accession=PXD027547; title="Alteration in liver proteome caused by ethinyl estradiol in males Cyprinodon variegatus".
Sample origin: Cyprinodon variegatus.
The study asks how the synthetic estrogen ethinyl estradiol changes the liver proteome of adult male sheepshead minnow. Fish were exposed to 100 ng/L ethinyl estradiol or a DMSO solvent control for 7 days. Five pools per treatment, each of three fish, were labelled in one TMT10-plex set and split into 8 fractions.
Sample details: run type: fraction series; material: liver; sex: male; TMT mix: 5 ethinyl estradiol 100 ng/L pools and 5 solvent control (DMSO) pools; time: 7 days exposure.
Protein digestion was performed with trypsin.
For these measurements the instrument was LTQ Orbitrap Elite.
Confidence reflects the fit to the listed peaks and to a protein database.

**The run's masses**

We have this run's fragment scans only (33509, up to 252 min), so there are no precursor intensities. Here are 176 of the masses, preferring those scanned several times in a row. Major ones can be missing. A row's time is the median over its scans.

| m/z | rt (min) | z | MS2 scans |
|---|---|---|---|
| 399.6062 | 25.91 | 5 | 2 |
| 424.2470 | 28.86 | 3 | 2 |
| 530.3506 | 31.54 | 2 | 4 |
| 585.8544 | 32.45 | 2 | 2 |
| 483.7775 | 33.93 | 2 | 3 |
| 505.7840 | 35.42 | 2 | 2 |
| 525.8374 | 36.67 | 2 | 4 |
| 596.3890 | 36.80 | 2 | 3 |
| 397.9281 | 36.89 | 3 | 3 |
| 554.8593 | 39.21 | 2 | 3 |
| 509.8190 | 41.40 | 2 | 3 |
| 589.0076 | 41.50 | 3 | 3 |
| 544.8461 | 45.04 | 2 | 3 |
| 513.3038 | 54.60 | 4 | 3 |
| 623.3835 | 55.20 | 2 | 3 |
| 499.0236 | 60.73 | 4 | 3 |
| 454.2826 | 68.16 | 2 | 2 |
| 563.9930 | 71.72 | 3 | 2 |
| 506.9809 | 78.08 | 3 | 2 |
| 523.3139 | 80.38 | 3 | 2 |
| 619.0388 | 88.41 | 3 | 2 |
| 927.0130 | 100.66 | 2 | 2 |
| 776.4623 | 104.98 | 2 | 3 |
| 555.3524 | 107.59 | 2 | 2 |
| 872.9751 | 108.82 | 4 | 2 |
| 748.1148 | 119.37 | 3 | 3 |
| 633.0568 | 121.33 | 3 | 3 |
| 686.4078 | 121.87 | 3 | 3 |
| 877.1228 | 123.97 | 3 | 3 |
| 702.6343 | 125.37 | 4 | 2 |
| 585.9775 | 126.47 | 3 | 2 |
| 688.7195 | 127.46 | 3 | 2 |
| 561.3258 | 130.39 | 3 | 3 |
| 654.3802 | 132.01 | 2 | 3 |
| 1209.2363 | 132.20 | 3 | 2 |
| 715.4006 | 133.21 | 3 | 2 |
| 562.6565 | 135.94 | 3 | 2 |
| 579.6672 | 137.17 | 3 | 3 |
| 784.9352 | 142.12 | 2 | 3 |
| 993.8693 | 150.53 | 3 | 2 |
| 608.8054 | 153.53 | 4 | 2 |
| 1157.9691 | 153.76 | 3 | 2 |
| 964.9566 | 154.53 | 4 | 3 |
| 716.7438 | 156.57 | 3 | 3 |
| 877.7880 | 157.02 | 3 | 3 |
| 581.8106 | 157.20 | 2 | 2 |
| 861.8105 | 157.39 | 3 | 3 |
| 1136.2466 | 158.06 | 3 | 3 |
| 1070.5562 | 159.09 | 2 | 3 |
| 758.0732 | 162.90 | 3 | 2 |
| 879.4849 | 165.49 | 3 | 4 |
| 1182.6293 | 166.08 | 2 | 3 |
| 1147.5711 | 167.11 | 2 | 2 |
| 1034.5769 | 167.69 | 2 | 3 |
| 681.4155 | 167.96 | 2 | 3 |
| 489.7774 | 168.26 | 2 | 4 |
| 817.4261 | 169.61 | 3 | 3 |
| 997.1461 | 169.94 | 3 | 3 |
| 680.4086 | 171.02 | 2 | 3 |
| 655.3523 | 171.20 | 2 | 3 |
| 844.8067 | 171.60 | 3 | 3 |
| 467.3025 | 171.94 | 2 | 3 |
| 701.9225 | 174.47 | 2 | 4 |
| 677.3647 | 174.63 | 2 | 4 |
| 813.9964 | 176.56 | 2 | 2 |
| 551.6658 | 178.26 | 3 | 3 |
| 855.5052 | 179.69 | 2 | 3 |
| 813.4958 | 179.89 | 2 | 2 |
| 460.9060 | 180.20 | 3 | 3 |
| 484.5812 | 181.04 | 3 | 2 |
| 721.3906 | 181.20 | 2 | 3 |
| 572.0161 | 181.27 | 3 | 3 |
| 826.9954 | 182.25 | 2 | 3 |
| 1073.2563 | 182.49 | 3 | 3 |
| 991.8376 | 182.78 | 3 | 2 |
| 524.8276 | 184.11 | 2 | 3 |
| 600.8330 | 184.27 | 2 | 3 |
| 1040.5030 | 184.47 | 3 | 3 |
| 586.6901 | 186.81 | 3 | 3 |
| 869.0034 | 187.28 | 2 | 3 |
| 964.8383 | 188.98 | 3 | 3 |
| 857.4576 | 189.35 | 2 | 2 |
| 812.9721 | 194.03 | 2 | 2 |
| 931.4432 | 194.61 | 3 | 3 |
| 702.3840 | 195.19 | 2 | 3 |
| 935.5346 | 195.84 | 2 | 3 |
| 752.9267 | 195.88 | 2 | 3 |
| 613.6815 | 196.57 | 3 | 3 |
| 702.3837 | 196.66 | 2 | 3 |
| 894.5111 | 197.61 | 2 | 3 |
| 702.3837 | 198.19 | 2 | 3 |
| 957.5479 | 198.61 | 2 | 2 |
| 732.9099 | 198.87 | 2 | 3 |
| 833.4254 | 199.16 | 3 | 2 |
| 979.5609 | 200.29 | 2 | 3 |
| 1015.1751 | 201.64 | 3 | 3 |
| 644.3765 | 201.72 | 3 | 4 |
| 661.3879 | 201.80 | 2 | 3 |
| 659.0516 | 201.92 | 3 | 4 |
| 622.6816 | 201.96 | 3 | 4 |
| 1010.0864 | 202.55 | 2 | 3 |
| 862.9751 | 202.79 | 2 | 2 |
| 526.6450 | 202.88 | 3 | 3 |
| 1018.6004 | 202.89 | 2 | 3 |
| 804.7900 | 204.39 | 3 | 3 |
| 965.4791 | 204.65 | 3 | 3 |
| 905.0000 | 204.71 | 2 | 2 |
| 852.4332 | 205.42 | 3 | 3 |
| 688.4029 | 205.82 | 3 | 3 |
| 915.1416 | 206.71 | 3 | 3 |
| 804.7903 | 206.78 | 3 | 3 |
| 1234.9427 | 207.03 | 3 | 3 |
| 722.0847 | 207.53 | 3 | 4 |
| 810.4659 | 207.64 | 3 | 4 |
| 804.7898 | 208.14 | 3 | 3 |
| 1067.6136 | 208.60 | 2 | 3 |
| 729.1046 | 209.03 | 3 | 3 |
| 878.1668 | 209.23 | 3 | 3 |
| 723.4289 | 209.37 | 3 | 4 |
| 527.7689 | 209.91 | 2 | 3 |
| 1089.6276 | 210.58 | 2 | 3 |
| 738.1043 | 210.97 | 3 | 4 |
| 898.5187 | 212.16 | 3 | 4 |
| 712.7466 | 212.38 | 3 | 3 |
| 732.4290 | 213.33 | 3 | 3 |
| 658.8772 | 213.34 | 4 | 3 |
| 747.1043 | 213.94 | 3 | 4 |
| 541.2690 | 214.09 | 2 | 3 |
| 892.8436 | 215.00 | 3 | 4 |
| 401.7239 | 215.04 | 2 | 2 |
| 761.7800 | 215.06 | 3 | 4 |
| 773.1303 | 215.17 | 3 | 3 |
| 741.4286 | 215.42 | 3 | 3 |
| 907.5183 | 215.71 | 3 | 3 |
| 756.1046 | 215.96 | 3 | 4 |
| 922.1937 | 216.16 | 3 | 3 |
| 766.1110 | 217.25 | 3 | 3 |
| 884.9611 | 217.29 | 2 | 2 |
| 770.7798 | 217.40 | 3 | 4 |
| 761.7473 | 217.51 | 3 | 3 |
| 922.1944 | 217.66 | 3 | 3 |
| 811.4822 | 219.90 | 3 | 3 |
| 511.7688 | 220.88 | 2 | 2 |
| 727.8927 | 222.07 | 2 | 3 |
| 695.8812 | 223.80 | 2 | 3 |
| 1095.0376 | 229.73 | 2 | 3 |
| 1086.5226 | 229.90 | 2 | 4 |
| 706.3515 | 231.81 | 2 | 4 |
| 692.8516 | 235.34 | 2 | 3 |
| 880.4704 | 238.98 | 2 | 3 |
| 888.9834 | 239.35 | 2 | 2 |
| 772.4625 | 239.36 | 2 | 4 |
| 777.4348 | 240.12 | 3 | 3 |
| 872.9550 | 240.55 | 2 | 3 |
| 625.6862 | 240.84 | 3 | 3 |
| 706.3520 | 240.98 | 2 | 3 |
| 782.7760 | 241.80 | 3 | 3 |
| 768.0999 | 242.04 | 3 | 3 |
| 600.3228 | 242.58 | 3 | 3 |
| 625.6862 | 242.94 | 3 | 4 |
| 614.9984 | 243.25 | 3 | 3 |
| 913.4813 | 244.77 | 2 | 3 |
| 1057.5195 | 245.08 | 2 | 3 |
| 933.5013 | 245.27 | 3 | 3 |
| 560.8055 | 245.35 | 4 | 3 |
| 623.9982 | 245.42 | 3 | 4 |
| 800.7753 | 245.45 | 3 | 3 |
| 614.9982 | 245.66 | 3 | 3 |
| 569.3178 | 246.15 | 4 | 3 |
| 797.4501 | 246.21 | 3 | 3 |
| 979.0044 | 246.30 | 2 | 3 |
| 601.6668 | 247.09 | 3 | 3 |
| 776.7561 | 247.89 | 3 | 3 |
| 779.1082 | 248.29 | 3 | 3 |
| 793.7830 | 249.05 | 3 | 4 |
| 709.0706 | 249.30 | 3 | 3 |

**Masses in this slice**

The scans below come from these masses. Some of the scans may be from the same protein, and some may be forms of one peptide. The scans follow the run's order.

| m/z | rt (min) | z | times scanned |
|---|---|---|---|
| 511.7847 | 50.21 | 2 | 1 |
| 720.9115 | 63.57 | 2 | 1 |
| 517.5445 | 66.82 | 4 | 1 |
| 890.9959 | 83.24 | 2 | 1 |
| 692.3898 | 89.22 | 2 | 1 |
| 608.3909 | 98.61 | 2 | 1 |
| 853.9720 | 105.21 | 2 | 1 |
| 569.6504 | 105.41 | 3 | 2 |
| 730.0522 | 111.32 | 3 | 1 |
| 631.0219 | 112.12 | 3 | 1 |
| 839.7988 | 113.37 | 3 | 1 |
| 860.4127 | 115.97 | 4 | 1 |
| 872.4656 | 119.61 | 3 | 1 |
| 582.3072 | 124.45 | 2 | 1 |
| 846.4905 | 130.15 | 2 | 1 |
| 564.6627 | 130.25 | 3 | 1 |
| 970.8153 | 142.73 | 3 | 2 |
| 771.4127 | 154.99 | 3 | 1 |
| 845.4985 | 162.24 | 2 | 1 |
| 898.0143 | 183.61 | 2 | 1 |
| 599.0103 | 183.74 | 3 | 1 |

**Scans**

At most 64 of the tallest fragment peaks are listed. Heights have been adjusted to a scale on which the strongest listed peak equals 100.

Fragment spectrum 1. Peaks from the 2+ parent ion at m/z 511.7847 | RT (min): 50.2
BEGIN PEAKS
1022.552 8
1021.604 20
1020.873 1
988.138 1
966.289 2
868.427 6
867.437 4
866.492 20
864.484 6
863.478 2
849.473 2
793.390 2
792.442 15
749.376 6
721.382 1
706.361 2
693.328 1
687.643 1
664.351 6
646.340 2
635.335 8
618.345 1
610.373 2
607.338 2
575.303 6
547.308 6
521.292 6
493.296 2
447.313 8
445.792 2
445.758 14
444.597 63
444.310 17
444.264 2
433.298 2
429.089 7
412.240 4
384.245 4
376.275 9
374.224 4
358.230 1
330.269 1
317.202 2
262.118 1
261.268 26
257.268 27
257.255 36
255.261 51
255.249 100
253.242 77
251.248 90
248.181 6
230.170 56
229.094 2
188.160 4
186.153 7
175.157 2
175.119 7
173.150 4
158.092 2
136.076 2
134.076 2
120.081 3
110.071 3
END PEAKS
Ions assigned:
120.081	imm(F)
158.092	y1-NH3+
175.119	y1+
230.170	tag ion
317.202	b1+
374.224	b2+
493.296	a3+
521.292	b3+
607.338	a4+
635.335	b4+
706.361	y6+
721.382	a5+
749.376	b5+
1022.552	precursor+
Possible peptides:
1. (tmt)-SGFNNVR, probability 0.85
Source protein: Polyamine oxidase (A0A3Q2DQ17)

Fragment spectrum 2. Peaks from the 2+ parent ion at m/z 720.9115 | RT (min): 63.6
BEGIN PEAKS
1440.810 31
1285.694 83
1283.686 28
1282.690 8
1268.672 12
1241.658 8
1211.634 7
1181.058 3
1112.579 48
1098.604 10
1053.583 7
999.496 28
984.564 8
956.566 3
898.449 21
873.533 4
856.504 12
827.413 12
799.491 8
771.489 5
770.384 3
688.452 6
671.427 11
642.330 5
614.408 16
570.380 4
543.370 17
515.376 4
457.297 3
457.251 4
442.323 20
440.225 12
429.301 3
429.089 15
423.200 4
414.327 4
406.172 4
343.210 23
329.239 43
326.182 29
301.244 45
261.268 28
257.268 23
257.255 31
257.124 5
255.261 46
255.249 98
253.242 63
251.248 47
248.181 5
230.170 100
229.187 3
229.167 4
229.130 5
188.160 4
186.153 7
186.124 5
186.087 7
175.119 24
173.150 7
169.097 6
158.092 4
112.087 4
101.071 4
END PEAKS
Ions assigned:
101.071	imm(Q)
112.087	imm(R-NH3)
158.092	y1-NH3+
175.119	y1+
229.130	y2-NH3+
230.170	tag ion
257.124	int. AGQ
301.244	a1+
326.182	y3-NH3+
329.239	b1+
343.210	y3+
414.327	a2+
440.225	y4-NH3+
442.323	b2+
457.251	y4+
515.376	a3+
543.370	b3+
614.408	b4+
642.330	y6+
671.427	b5+
770.384	y7+
771.489	a6+
799.491	b6+
827.413	y8+
856.504	b7+
898.449	y9+
956.566	a8+
984.564	b8+
999.496	y10+
1098.604	b9+
1112.579	y11+
1440.810	precursor+
Possible peptides:
1. (tmt)-VLTAGQGQNPAR, probability 0.99
Source protein: Acetyl-CoA acetyltransferase 2 (A0A3Q2DLV3)

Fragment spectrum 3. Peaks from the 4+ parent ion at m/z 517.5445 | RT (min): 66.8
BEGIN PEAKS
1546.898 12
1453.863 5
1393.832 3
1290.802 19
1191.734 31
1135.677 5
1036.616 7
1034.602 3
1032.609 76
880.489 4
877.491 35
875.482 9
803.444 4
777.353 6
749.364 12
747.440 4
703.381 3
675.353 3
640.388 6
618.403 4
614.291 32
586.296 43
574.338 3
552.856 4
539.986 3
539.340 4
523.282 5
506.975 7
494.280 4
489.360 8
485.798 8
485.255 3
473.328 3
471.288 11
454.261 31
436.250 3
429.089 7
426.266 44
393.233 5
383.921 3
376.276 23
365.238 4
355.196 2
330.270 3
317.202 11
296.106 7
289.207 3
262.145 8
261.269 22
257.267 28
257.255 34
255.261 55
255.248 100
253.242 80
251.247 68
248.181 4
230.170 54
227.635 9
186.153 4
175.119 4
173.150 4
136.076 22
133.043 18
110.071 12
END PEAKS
Ions assigned:
110.071	imm(H)
133.043	imm(C(cam))
136.076	imm(Y)
227.635	b2++
230.170	tag ion
289.207	a1+
317.202	b1+
376.276	y1+
426.266	a2+
436.250	b2-H2O+
454.261	b2+
489.360	y2+
552.856	y5++
574.338	int. SK(tmt)E
586.296	a3+
614.291	b3+
618.403	y3+
703.381	int. SK(tmt)EE
747.440	y4+
749.364	a4+
777.353	b4+
1191.734	y6+
1290.802	y7+
1453.863	y8+
Possible peptides:
1. (tmt)-SHC(cam)YVSK(tmt)EELK(tmt), probability 0.99
Source protein: isopentenyl-diphosphate Delta-isomerase (A0A3Q2DI79)

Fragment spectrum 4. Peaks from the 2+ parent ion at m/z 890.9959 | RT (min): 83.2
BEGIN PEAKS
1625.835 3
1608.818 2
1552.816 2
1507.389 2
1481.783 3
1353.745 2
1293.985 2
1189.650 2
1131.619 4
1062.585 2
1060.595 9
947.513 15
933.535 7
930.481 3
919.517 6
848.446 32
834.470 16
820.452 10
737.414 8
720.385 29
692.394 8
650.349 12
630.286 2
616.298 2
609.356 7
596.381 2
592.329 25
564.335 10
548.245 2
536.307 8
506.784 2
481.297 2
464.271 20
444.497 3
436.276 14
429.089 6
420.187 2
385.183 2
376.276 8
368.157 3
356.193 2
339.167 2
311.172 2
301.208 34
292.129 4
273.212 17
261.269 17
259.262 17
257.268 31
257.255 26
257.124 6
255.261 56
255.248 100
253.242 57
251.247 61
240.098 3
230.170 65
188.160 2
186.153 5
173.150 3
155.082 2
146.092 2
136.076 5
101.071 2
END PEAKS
Ions assigned:
101.071	imm(Q)
136.076	imm(Y)
230.170	tag ion
273.212	a1+
301.208	b1+
356.193	int. QQV
376.276	y1+
385.183	int. QQQ
420.187	int. YQQ
436.276	a2+
464.271	b2+
536.307	y2+
548.245	int. YQQQ
564.335	a3+
592.329	b3+
650.349	y3+
692.394	a4+
720.385	b4+
820.452	a5+
834.470	y5+
848.446	b5+
919.517	a6+
930.481	b6-NH3+
933.535	y6+
947.513	b6+
1060.595	b7+
1189.650	y8+
Possible peptides:
1. (tmt)-AYQQQVLANC(cam)K(tmt), probability 0.99
Source protein: Serine hydroxymethyltransferase (A0A3Q2EBC7)

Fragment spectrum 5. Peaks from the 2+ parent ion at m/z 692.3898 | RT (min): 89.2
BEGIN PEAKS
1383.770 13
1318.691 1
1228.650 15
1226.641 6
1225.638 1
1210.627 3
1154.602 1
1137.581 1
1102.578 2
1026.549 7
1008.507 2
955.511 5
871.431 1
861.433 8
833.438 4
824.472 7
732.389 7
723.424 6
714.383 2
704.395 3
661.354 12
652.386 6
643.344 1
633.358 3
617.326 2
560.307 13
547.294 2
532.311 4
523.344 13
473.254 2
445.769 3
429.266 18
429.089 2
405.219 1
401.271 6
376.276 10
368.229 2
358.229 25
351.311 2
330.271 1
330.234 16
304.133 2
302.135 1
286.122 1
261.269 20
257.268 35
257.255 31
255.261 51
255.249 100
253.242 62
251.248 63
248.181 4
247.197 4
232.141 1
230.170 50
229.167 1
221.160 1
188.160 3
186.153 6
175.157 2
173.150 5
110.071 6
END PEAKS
Ions assigned:
230.170	tag ion
286.122	int. AMT-H2O
302.135	int. TAE
304.133	int. AMT
330.234	a1+
358.229	b1+
376.276	y1+
401.271	a2+
429.266	b2+
523.344	y2+
532.311	a3+
560.307	b3+
633.358	a4+
643.344	b4-H2O+
652.386	y3+
661.354	b4+
704.395	a5+
714.383	b5-H2O+
723.424	y4+
732.389	b5+
824.472	y5+
833.438	a6+
861.433	b6+
955.511	y6+
1008.507	b7+
1026.549	y7+
1383.770	precursor+
Possible peptides:
1. (tmt)-QAMTAEFK(tmt), probability 0.99
Source protein: Serine hydroxymethyltransferase (A0A3Q2EBC7)

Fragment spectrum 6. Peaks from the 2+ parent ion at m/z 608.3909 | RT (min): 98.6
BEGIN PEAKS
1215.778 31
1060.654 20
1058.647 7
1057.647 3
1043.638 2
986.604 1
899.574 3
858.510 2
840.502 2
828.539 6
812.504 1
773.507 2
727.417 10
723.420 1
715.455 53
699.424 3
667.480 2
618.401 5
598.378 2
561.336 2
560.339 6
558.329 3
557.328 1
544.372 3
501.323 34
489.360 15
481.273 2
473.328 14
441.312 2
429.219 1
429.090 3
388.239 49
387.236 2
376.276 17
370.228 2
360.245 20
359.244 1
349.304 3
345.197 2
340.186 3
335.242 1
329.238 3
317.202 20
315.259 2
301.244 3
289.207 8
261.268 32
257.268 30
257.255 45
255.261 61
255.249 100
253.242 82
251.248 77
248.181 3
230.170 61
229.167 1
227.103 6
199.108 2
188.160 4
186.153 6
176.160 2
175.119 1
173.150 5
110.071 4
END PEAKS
Ions assigned:
230.170	tag ion
289.207	a1+
317.202	b1+
340.186	int. LPE
360.245	a2+
370.228	b2-H2O+
376.276	y1+
388.239	b2+
473.328	a3+
489.360	y2+
501.323	b3+
598.378	b4+
618.401	y3+
699.424	a5+
715.455	y4+
727.417	b5+
812.504	a6+
828.539	y5+
840.502	b6+
899.574	y6+
1215.778	precursor+
Possible peptides:
1. (tmt)-SALPELK(tmt), probability 0.98
Source protein: Dihydropyrimidine dehydrogenase [NADP(+)] (A0A3Q2ED11)

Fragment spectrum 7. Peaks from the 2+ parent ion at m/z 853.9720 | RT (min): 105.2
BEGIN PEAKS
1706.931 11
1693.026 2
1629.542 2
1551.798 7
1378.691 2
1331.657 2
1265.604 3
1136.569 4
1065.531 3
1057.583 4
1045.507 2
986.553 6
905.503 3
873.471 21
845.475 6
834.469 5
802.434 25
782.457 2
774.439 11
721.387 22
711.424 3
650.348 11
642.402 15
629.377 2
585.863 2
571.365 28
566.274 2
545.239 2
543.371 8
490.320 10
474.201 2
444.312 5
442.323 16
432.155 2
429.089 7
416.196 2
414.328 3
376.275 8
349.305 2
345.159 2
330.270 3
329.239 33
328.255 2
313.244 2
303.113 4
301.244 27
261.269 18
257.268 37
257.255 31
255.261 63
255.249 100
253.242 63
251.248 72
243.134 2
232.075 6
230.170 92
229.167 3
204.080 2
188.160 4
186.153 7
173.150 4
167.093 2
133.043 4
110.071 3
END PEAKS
Ions assigned:
133.043	imm(C(cam))
230.170	tag ion
301.244	a1+
303.113	int. AC(cam)A
329.239	b1+
345.159	int. C(cam)AI
376.275	y1+
414.328	a2+
416.196	int. AC(cam)AI
432.155	int. EAC(cam)A
442.323	b2+
474.201	int. LEAC(cam)
490.320	y2+
543.371	a3+
571.365	b3+
642.402	b4+
650.348	y3+
721.387	y4+
774.439	a5+
802.434	b5+
834.469	y5+
845.475	a6+
873.471	b6+
905.503	y6+
986.553	b7+
1057.583	b8+
1065.531	y7+
1136.569	y8+
1265.604	y9+
1331.657	b10+
1378.691	y10+
1706.931	precursor+
Possible peptides:
1. (tmt)-VLEAC(cam)AIAC(cam)NK(tmt), probability 0.99
Source protein: Serine hydroxymethyltransferase (A0A3Q2EBC7)

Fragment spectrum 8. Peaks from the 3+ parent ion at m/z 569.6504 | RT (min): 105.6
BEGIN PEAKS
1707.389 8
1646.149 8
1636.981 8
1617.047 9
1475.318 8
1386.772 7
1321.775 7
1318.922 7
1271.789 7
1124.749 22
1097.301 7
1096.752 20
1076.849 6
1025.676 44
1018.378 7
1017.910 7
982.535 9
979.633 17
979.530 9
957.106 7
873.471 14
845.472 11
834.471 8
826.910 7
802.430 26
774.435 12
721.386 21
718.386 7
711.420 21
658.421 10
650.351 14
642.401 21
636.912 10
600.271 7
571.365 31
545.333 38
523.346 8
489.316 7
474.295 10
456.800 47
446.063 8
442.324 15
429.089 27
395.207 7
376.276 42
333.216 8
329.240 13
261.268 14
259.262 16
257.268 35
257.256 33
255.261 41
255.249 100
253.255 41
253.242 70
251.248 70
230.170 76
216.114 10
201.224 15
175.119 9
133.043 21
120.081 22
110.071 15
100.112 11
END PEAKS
The same neutral mass as scan 7, at another charge and at about the same time. The peaks in common include scan 7's b3+, b4+, b5+, b6+, y1+, y3+, y4+ and y5+.
Ions assigned:
133.043	imm(C(cam))
230.170	tag ion
329.240	b1+
376.276	y1+
442.324	b2+
571.365	b3+
642.401	b4+
650.351	y3+
721.386	y4+
774.435	a5+
802.430	b5+
834.471	y5+
845.472	a6+
873.471	b6+
Possible peptides:
1. (tmt)-VLEAC(cam)AIAC(cam)NK(tmt), probability 0.99
Source protein: Serine hydroxymethyltransferase (A0A3Q2EBC7)

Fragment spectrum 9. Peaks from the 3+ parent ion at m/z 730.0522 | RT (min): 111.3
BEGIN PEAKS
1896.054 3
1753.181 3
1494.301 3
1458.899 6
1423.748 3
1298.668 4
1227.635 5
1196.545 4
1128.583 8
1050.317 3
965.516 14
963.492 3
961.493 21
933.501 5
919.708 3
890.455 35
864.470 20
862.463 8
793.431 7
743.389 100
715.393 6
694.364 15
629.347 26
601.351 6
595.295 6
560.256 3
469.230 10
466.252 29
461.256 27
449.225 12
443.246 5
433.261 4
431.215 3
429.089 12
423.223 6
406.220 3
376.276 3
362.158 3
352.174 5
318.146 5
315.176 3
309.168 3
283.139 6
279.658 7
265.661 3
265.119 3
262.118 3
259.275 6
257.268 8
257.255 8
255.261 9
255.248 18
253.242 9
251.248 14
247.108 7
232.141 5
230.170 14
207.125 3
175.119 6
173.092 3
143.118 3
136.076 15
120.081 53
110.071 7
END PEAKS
Ions assigned:
110.071	imm(H)
120.081	imm(F)
136.076	imm(Y)
173.092	int. TA
175.119	y1+
230.170	tag ion
232.141	y2+
247.108	int. YT-H2O
262.118	int. NF
265.119	int. YT
283.139	int. PAN
352.174	y3-NH3+
433.261	a3+
443.246	b3-H2O+
449.225	y4-NH3+
461.256	b3+
466.252	y4+
595.295	y5+
601.351	a5+
629.347	b5+
694.364	y6+
715.393	a6+
743.389	b6+
793.431	y7+
862.463	a7+
864.470	y8+
890.455	b7+
933.501	a8+
961.493	b8+
965.516	y9+
1128.583	y10+
Possible peptides:
1. (tmt)-SGSPANFAVYTAVVEPHGR, probability 0.99
Source protein: Serine hydroxymethyltransferase (A0A3Q2EBC7)

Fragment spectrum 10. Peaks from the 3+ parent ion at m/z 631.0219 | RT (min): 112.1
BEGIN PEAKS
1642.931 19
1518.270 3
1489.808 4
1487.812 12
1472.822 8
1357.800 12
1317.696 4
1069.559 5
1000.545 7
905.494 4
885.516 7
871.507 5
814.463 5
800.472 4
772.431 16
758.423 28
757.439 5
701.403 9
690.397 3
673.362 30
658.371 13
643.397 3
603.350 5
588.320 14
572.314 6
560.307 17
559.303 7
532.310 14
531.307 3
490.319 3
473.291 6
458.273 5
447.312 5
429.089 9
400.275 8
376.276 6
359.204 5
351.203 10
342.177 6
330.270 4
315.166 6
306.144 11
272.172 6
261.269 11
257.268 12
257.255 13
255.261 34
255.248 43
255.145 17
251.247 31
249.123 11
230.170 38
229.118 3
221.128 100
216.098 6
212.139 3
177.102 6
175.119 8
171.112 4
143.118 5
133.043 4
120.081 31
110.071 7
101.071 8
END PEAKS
Ions assigned:
120.081	imm(F)
143.118	int. GL-CO
171.112	int. GL
175.119	y1+
216.098	int. TN
221.128	a2+
229.118	int. LD
230.170	tag ion
249.123	b2+
255.145	y2-NH3+
272.172	y2+
306.144	b3+
315.166	int. VTN
342.177	y3-NH3+
359.204	y3+
458.273	y4+
473.291	int. DK(tmt)
572.314	y5+
588.320	int. DK(tmt)D
643.397	int. GLDK(tmt)
673.362	y6+
701.403	int. LDK(tmt)D
758.423	b12-NH3++
772.431	y7+
885.516	y8+
1000.545	y9+
1357.800	y10+
1472.822	y11+
1642.931	y13+
Possible peptides:
1. TFGLDK(tmt)DLVTNVSPR, probability 0.99
Source protein: Dihydropyrimidine dehydrogenase [NADP(+)] (A0A3Q2ED11)

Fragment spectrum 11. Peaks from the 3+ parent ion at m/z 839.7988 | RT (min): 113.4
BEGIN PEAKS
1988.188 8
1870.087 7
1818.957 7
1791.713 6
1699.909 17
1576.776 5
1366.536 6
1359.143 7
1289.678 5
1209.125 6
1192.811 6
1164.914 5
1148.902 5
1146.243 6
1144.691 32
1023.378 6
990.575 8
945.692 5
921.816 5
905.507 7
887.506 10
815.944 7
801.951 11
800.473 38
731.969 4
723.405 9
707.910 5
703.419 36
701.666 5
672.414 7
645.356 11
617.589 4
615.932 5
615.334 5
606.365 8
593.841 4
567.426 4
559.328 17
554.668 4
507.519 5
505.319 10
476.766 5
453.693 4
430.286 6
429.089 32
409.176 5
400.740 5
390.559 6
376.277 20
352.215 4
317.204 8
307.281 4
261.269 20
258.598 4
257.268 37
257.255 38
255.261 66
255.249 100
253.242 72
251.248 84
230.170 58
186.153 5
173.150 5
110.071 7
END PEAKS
Ions assigned:
230.170	tag ion
317.204	b1+
352.215	y4++
376.277	y1+
400.740	y5++
430.286	b2+
505.319	y2+
559.328	b3+
606.365	y3+
672.414	b4+
703.419	y4+
723.405	b8++
800.473	y5+
815.944	b10++
887.506	y6+
1144.691	b6+
1699.909	b11-H2O+
Possible peptides:
1. (tmt)-SLELK(tmt)DWDGQSPPTEK(tmt), probability 0.99
Source protein: Dihydropyrimidine dehydrogenase [NADP(+)] (A0A3Q2ED11)

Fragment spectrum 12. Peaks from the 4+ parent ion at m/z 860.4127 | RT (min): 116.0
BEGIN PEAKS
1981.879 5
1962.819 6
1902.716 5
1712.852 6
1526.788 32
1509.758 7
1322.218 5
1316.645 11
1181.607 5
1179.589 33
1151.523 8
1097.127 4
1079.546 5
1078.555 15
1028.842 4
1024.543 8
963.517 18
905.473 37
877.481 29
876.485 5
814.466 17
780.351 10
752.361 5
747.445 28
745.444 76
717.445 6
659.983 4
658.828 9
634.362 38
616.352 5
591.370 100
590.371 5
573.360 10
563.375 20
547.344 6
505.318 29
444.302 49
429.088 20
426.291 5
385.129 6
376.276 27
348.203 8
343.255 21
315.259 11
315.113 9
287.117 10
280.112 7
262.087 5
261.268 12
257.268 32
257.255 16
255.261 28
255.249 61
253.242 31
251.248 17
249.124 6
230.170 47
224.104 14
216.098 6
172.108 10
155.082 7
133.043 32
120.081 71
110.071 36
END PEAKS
Ions assigned:
110.071	imm(H)
120.081	imm(F)
133.043	imm(C(cam))
155.082	int. PG
216.098	int. TN
230.170	tag ion
249.124	int. TF
262.087	int. TC(cam)
315.113	int. PGC(cam)
315.259	a1+
343.255	b1+
348.203	int. HPL
376.276	y1+
385.129	int. C(cam)SH
426.291	b2-H2O+
444.302	b2+
505.318	y2+
563.375	a3+
573.360	b3-H2O+
591.370	b3+
616.352	y3-H2O+
634.362	y3+
658.828	y9++
717.445	a5+
745.444	b5+
747.445	y4+
876.485	y5+
877.481	a6+
905.473	b6+
963.517	y6+
1078.555	y7+
1179.589	y8+
1316.645	y9+
1509.758	y11-NH3+
1526.788	y11+
Possible peptides:
1. (tmt)-ITFPGC(cam)FTNTC(cam)C(cam)SHPLHTDSELEEK(tmt), probability 0.99
Source protein: isopentenyl-diphosphate Delta-isomerase (A0A3Q2DI79)

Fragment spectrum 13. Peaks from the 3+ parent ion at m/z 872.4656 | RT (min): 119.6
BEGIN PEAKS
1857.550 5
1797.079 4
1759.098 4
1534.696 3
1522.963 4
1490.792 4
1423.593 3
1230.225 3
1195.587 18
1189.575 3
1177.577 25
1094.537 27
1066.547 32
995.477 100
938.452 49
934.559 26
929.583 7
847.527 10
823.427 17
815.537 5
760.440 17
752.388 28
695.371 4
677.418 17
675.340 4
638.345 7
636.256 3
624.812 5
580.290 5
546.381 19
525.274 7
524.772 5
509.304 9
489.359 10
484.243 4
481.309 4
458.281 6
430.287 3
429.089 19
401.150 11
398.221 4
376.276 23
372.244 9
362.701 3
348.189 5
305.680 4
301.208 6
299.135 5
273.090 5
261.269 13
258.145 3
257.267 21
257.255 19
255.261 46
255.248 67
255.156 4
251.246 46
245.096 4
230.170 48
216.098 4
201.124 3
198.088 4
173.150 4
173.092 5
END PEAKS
Ions assigned:
173.092	int. TA
198.088	int. TN-H2O
201.124	int. VT
216.098	int. TN
230.170	tag ion
255.156	b3++
258.145	int. GVT
301.208	b1+
348.189	b5++
372.244	b2+
376.276	y1+
481.309	a3+
489.359	y2+
509.304	b3+
546.381	y3+
624.812	b12-H2O++
638.345	b4+
675.340	b13-H2O++
677.418	y4+
695.371	b5+
752.388	b6+
823.427	b7+
847.527	y6+
934.559	y7+
938.452	b8+
995.477	b9+
1066.547	a10+
1094.537	b10+
1177.577	b11-H2O+
1195.587	b11+
Possible peptides:
1. (tmt)-AAHEGGADGVTATNTVSGLMGLK(tmt), probability 0.99
Source protein: Dihydropyrimidine dehydrogenase [NADP(+)] (A0A3Q2ED11)

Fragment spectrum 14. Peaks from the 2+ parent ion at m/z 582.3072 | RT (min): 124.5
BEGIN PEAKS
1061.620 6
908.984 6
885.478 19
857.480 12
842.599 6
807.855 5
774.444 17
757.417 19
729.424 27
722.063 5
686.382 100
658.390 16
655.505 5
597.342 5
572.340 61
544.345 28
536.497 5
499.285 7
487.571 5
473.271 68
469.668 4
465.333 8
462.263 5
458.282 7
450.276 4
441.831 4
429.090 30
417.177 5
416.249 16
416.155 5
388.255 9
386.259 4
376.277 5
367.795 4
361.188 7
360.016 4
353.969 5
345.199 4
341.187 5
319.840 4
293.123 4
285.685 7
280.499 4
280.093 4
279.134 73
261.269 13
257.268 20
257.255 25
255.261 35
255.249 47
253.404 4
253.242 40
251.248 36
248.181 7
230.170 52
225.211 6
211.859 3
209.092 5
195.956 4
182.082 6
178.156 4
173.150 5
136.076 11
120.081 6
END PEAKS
Ions assigned:
136.076	imm(Y)
182.082	y1+
230.170	tag ion
279.134	y2+
388.255	a1+
416.249	b1+
473.271	b2+
544.345	a3+
572.340	b3+
658.390	a4+
686.382	b4+
729.424	a5+
757.417	b5+
857.480	a6+
885.478	b6+
Possible peptides:
1. (tmt)-WGVNAQPY, probability 0.99
Source protein: Serine hydroxymethyltransferase (A0A3Q2EBC7)

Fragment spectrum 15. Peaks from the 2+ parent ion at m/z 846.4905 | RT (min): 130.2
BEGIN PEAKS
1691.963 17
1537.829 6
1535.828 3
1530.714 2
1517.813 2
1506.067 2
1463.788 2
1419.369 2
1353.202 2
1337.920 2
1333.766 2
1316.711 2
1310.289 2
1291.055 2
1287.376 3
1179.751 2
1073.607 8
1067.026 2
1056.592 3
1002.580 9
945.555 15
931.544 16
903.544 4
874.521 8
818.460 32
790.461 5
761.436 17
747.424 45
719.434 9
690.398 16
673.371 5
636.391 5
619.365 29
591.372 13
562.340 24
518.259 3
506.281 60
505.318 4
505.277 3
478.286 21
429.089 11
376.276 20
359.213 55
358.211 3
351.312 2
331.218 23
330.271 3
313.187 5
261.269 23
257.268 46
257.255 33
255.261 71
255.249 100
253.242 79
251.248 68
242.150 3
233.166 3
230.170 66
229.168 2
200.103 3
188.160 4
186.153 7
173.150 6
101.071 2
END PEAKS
Ions assigned:
101.071	imm(Q)
200.103	int. QA
230.170	tag ion
242.150	int. IQ
313.187	int. IQA
331.218	a1+
359.213	b1+
376.276	y1+
478.286	a2+
505.318	y2+
506.281	b2+
562.340	y3+
591.372	a3+
619.365	b3+
673.371	y4-NH3+
690.398	y4+
747.424	b4+
761.436	y5+
790.461	a5+
818.460	b5+
874.521	y6+
903.544	a6+
931.544	b6+
945.555	y7+
1002.580	b7+
1056.592	y8-NH3+
1073.607	y8+
1316.711	b10+
1333.766	y10+
1691.963	precursor+
Possible peptides:
1. (tmt)-EFIQALAQGEK(tmt), probability 0.99
Source protein: Serine hydroxymethyltransferase (A0A3Q2EBC7)

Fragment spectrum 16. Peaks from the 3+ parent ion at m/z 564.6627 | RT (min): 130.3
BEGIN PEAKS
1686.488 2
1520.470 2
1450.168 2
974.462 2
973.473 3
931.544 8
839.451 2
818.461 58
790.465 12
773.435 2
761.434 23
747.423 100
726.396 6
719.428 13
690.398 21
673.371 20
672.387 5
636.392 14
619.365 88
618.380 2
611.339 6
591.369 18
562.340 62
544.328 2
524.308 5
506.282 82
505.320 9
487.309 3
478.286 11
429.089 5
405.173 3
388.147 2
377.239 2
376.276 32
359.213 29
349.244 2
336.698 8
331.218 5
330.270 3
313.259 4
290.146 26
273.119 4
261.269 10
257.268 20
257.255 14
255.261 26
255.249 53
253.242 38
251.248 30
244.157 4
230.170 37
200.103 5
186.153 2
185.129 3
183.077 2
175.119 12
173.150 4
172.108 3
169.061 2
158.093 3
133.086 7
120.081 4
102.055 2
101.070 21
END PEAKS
Same neutral mass as scan 15, in a different charge state and at about the same time. The peaks in common include that scan's b4+, b5+, b6+, y1+, y2+, y3+, y4+ and y5+.
Ions assigned:
101.070	imm(Q)
102.055	imm(E)
120.081	imm(F)
172.108	int. QA-CO
185.129	int. AL
200.103	int. QA
230.170	tag ion
244.157	y2-H2O++
331.218	a1+
336.698	y4-H2O++
359.213	b1+
376.276	y1+
478.286	a2+
487.309	y2-H2O+
505.320	y2+
506.282	b2+
544.328	y3-H2O+
562.340	y3+
591.369	a3+
619.365	b3+
672.387	y4-H2O+
673.371	y4-NH3+
690.398	y4+
719.428	a4+
747.423	b4+
761.434	y5+
790.465	a5+
818.461	b5+
931.544	b6+
Possible peptides:
1. (tmt)-EFIQALAQGEK(tmt), probability 0.99
Source protein: Serine hydroxymethyltransferase (A0A3Q2EBC7)

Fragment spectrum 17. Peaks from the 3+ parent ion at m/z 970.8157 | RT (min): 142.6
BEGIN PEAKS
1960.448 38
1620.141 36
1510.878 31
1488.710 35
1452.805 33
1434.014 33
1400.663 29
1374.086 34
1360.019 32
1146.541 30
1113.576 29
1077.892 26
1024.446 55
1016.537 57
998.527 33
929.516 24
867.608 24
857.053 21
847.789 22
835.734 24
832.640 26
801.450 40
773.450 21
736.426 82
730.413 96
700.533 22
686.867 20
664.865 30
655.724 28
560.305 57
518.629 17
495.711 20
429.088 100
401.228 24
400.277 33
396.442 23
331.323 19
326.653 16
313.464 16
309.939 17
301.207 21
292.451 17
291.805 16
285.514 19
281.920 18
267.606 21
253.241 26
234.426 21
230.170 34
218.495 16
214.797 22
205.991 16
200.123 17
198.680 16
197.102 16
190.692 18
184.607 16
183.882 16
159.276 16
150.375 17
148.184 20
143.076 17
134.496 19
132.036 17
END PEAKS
Ions assigned:
197.102	y3++
230.170	tag ion
301.207	b1+
400.277	b2+
560.305	b3+
730.413	b5+
773.450	a6+
801.450	b6+
929.516	b7+
998.527	b8-H2O+
1016.537	b8+
1024.446	y10+
Possible peptides:
1. (tmt)-AVC(cam)LGAQSIQAGESSVVVAGGMESMSR, probability 0.90
Source protein: Acetyl-CoA acetyltransferase 2 (A0A3Q2DLV3)

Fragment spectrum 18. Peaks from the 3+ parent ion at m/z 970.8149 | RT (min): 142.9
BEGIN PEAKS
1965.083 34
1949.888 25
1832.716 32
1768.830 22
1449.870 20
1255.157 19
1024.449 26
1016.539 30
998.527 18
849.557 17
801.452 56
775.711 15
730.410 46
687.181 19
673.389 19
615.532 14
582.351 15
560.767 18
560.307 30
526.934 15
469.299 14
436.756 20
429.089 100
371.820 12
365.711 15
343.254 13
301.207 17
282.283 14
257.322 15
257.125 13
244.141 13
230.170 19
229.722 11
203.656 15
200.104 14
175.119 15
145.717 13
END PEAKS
The same precursor as scan 17 and at about the same time. Shared peaks include that scan's b1+, b3+, b5+, b6+, b8+ and y10+.
Ions assigned:
175.119	y1+
230.170	tag ion
244.141	y2-H2O+
257.125	int. GAQ
301.207	b1+
560.307	b3+
673.389	b4+
730.410	b5+
801.452	b6+
998.527	b8-H2O+
1016.539	b8+
1024.449	y10+
Possible peptides:
1. (tmt)-AVC(cam)LGAQSIQAGESSVVVAGGMESMSR, probability 0.90
Source protein: Acetyl-CoA acetyltransferase 2 (A0A3Q2DLV3)

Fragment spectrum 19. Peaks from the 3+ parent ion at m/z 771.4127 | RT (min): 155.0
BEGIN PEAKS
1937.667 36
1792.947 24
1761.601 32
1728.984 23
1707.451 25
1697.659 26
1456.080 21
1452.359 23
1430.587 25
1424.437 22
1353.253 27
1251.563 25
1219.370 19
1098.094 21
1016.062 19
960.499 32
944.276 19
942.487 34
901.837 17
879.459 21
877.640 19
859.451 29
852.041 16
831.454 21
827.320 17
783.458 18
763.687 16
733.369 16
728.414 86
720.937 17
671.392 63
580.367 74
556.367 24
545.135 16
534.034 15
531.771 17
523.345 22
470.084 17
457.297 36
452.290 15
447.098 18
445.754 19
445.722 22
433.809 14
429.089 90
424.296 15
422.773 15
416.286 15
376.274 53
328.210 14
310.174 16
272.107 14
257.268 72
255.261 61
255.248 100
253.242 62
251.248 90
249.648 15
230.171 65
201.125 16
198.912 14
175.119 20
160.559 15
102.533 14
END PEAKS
Ions assigned:
230.171	tag ion
376.274	y1+
457.297	b3+
523.345	y2+
556.367	b4+
580.367	y3+
671.392	b5+
728.414	b6+
831.454	a7+
859.451	b7+
942.487	b8-H2O+
960.499	b8+
Possible peptides:
1. (tmt)-GLGVN(deam)GMTLSSLNEEGFK(tmt), probability 0.99
Source protein: Dihydropyrimidine dehydrogenase [NADP(+)] (A0A3Q2ED11)

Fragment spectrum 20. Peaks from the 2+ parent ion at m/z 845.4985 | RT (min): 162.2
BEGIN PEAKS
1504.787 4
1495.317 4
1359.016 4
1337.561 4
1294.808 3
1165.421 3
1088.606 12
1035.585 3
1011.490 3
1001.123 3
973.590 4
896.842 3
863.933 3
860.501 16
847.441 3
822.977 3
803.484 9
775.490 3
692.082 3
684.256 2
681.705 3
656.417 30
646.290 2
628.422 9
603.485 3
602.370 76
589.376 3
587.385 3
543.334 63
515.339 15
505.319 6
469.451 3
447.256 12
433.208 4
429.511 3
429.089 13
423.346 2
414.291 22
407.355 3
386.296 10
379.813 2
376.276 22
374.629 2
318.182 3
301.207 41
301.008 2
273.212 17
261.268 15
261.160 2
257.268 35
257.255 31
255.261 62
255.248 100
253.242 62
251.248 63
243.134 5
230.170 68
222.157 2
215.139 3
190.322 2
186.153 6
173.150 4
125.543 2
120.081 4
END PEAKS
Ions assigned:
120.081	imm(F)
230.170	tag ion
273.212	a1+
301.207	b1+
318.182	int. LFG
376.276	y1+
386.296	a2+
414.291	b2+
433.208	int. FGLD
505.319	y2+
515.339	a3+
543.334	b3+
602.370	y3+
628.422	a4+
656.417	b4+
775.490	a5+
803.484	b5+
860.501	b6+
973.590	b7+
Possible peptides:
1. (tmt)-ALELFGLDPEK(tmt), probability 0.99
Source protein: Serine hydroxymethyltransferase (A0A3Q2EBC7)

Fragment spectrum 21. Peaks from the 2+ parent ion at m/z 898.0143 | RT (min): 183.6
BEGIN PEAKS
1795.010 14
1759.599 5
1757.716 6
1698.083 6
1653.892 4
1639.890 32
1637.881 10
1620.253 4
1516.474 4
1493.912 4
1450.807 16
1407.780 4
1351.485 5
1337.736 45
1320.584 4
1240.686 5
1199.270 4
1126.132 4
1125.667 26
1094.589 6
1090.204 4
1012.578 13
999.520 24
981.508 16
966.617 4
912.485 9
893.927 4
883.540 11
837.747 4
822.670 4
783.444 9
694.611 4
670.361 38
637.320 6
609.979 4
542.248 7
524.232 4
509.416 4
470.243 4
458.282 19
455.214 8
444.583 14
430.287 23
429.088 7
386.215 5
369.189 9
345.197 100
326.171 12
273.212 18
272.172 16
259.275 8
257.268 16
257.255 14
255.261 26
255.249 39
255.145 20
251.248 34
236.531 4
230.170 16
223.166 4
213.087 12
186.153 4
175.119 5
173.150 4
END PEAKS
Ions assigned:
175.119	y1+
213.087	int. PD
230.170	tag ion
255.145	y2-NH3+
272.172	y2+
326.171	int. LPD
345.197	b1+
369.189	y3-NH3+
386.215	y3+
430.287	a2+
455.214	int. PDIE
458.282	b2+
542.248	int. PDIES
670.361	b4+
783.444	b5+
883.540	y8+
912.485	b6+
981.508	b7-H2O+
999.520	b7+
1012.578	y9+
1094.589	b8-H2O+
1125.667	y10+
1240.686	y11+
1337.736	y12+
1795.010	precursor+
Possible peptides:
1. (tmt)-DLPDIESILALNPR, probability 0.99
Source protein: Dihydropyrimidine dehydrogenase [NADP(+)] (A0A3Q2ED11)

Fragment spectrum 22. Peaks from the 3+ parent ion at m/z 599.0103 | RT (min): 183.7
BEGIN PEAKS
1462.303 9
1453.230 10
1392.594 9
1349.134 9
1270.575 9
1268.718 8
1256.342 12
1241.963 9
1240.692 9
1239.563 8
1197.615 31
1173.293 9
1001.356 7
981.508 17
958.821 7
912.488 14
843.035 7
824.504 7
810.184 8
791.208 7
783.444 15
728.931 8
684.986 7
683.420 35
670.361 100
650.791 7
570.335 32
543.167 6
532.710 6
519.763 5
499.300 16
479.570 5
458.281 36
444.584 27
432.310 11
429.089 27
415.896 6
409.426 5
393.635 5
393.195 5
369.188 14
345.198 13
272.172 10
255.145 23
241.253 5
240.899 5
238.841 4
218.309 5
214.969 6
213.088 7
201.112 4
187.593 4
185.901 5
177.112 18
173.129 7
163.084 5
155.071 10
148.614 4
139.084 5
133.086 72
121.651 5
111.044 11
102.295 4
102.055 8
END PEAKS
Same neutral mass as scan 21, in a different charge state and at about the same time. The peaks in common include that scan's b1+, b2+, b4+, b5+, b6+, y2+ and y11+.
Ions assigned:
102.055	imm(E)
213.088	int. PD
255.145	y2-NH3+
272.172	y2+
345.198	b1+
369.188	y3-NH3+
458.281	b2+
499.300	y4+
570.335	y5+
670.361	b4+
683.420	y6+
783.444	b5+
912.488	b6+
981.508	b7-H2O+
1240.692	y11+
Possible peptides:
1. (tmt)-DLPDIESILALNPR, probability 0.99
Source protein: Dihydropyrimidine dehydrogenase [NADP(+)] (A0A3Q2ED11)

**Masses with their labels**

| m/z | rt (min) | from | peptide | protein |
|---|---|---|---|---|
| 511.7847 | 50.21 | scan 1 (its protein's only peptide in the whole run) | (tmt)-SGFNNVR | Polyamine oxidase (A0A3Q2DQ17) (rests on one peptide) |
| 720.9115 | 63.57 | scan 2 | (tmt)-VLTAGQGQNPAR | Acetyl-CoA acetyltransferase 2 (A0A3Q2DLV3) |
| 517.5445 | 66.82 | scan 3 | (tmt)-SHC(cam)YVSK(tmt)EELK(tmt) | isopentenyl-diphosphate Delta-isomerase (A0A3Q2DI79) |
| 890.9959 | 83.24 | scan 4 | (tmt)-AYQQQVLANC(cam)K(tmt) | Serine hydroxymethyltransferase (A0A3Q2EBC7) |
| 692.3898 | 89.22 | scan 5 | (tmt)-QAMTAEFK(tmt) | Serine hydroxymethyltransferase (A0A3Q2EBC7) |
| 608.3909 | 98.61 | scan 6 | (tmt)-SALPELK(tmt) | Dihydropyrimidine dehydrogenase [NADP(+)] (A0A3Q2ED11) |
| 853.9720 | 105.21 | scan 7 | (tmt)-VLEAC(cam)AIAC(cam)NK(tmt) | Serine hydroxymethyltransferase (A0A3Q2EBC7) |
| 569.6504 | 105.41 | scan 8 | (tmt)-VLEAC(cam)AIAC(cam)NK(tmt) | Serine hydroxymethyltransferase (A0A3Q2EBC7) |
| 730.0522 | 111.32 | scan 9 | (tmt)-SGSPANFAVYTAVVEPHGR | Serine hydroxymethyltransferase (A0A3Q2EBC7) |
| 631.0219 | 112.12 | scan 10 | TFGLDK(tmt)DLVTNVSPR | Dihydropyrimidine dehydrogenase [NADP(+)] (A0A3Q2ED11) |
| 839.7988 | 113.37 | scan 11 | (tmt)-SLELK(tmt)DWDGQSPPTEK(tmt) | Dihydropyrimidine dehydrogenase [NADP(+)] (A0A3Q2ED11) |
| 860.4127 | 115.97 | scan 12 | (tmt)-ITFPGC(cam)FTNTC(cam)C(cam)SHPLHTDSELEEK(tmt) | isopentenyl-diphosphate Delta-isomerase (A0A3Q2DI79) |
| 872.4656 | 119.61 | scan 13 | (tmt)-AAHEGGADGVTATNTVSGLMGLK(tmt) | Dihydropyrimidine dehydrogenase [NADP(+)] (A0A3Q2ED11) |
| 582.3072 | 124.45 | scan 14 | (tmt)-WGVNAQPY | Serine hydroxymethyltransferase (A0A3Q2EBC7) |
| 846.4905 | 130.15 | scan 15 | (tmt)-EFIQALAQGEK(tmt) | Serine hydroxymethyltransferase (A0A3Q2EBC7) |
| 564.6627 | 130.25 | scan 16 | (tmt)-EFIQALAQGEK(tmt) | Serine hydroxymethyltransferase (A0A3Q2EBC7) |
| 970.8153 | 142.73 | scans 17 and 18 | (tmt)-AVC(cam)LGAQSIQAGESSVVVAGGMESMSR | Acetyl-CoA acetyltransferase 2 (A0A3Q2DLV3) |
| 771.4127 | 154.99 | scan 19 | (tmt)-GLGVN(deam)GMTLSSLNEEGFK(tmt) | Dihydropyrimidine dehydrogenase [NADP(+)] (A0A3Q2ED11) |
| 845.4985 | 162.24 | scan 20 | (tmt)-ALELFGLDPEK(tmt) | Serine hydroxymethyltransferase (A0A3Q2EBC7) |
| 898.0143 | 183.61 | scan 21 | (tmt)-DLPDIESILALNPR | Dihydropyrimidine dehydrogenase [NADP(+)] (A0A3Q2ED11) |
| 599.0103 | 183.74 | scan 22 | (tmt)-DLPDIESILALNPR | Dihydropyrimidine dehydrogenase [NADP(+)] (A0A3Q2ED11) |

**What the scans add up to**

- Scans 2, 17 and 18: 2 peptides of Acetyl-CoA acetyltransferase 2 (A0A3Q2DLV3). These scans cover residues 58-69 and 96-122 of its 438 residues.
- Scans 3 and 12: 2 peptides of isopentenyl-diphosphate Delta-isomerase (A0A3Q2DI79). These scans cover residues 137-161 and 232-242 of its 289 residues.
- Scans 4, 5, 7, 8, 9, 14, 15, 16 and 20: 7 peptides of Serine hydroxymethyltransferase (A0A3Q2EBC7). These scans cover residues 99-136, 316-334, 374-384 and 445-455 of its 482 residues.
- Scans 6, 10, 11, 13, 19, 21 and 22: 6 peptides of Dihydropyrimidine dehydrogenase [NADP(+)] (A0A3Q2ED11). These scans cover residues 8-21, 260-277, 326-332, 575-589, 723-745 and 842-857 of its 1022 residues.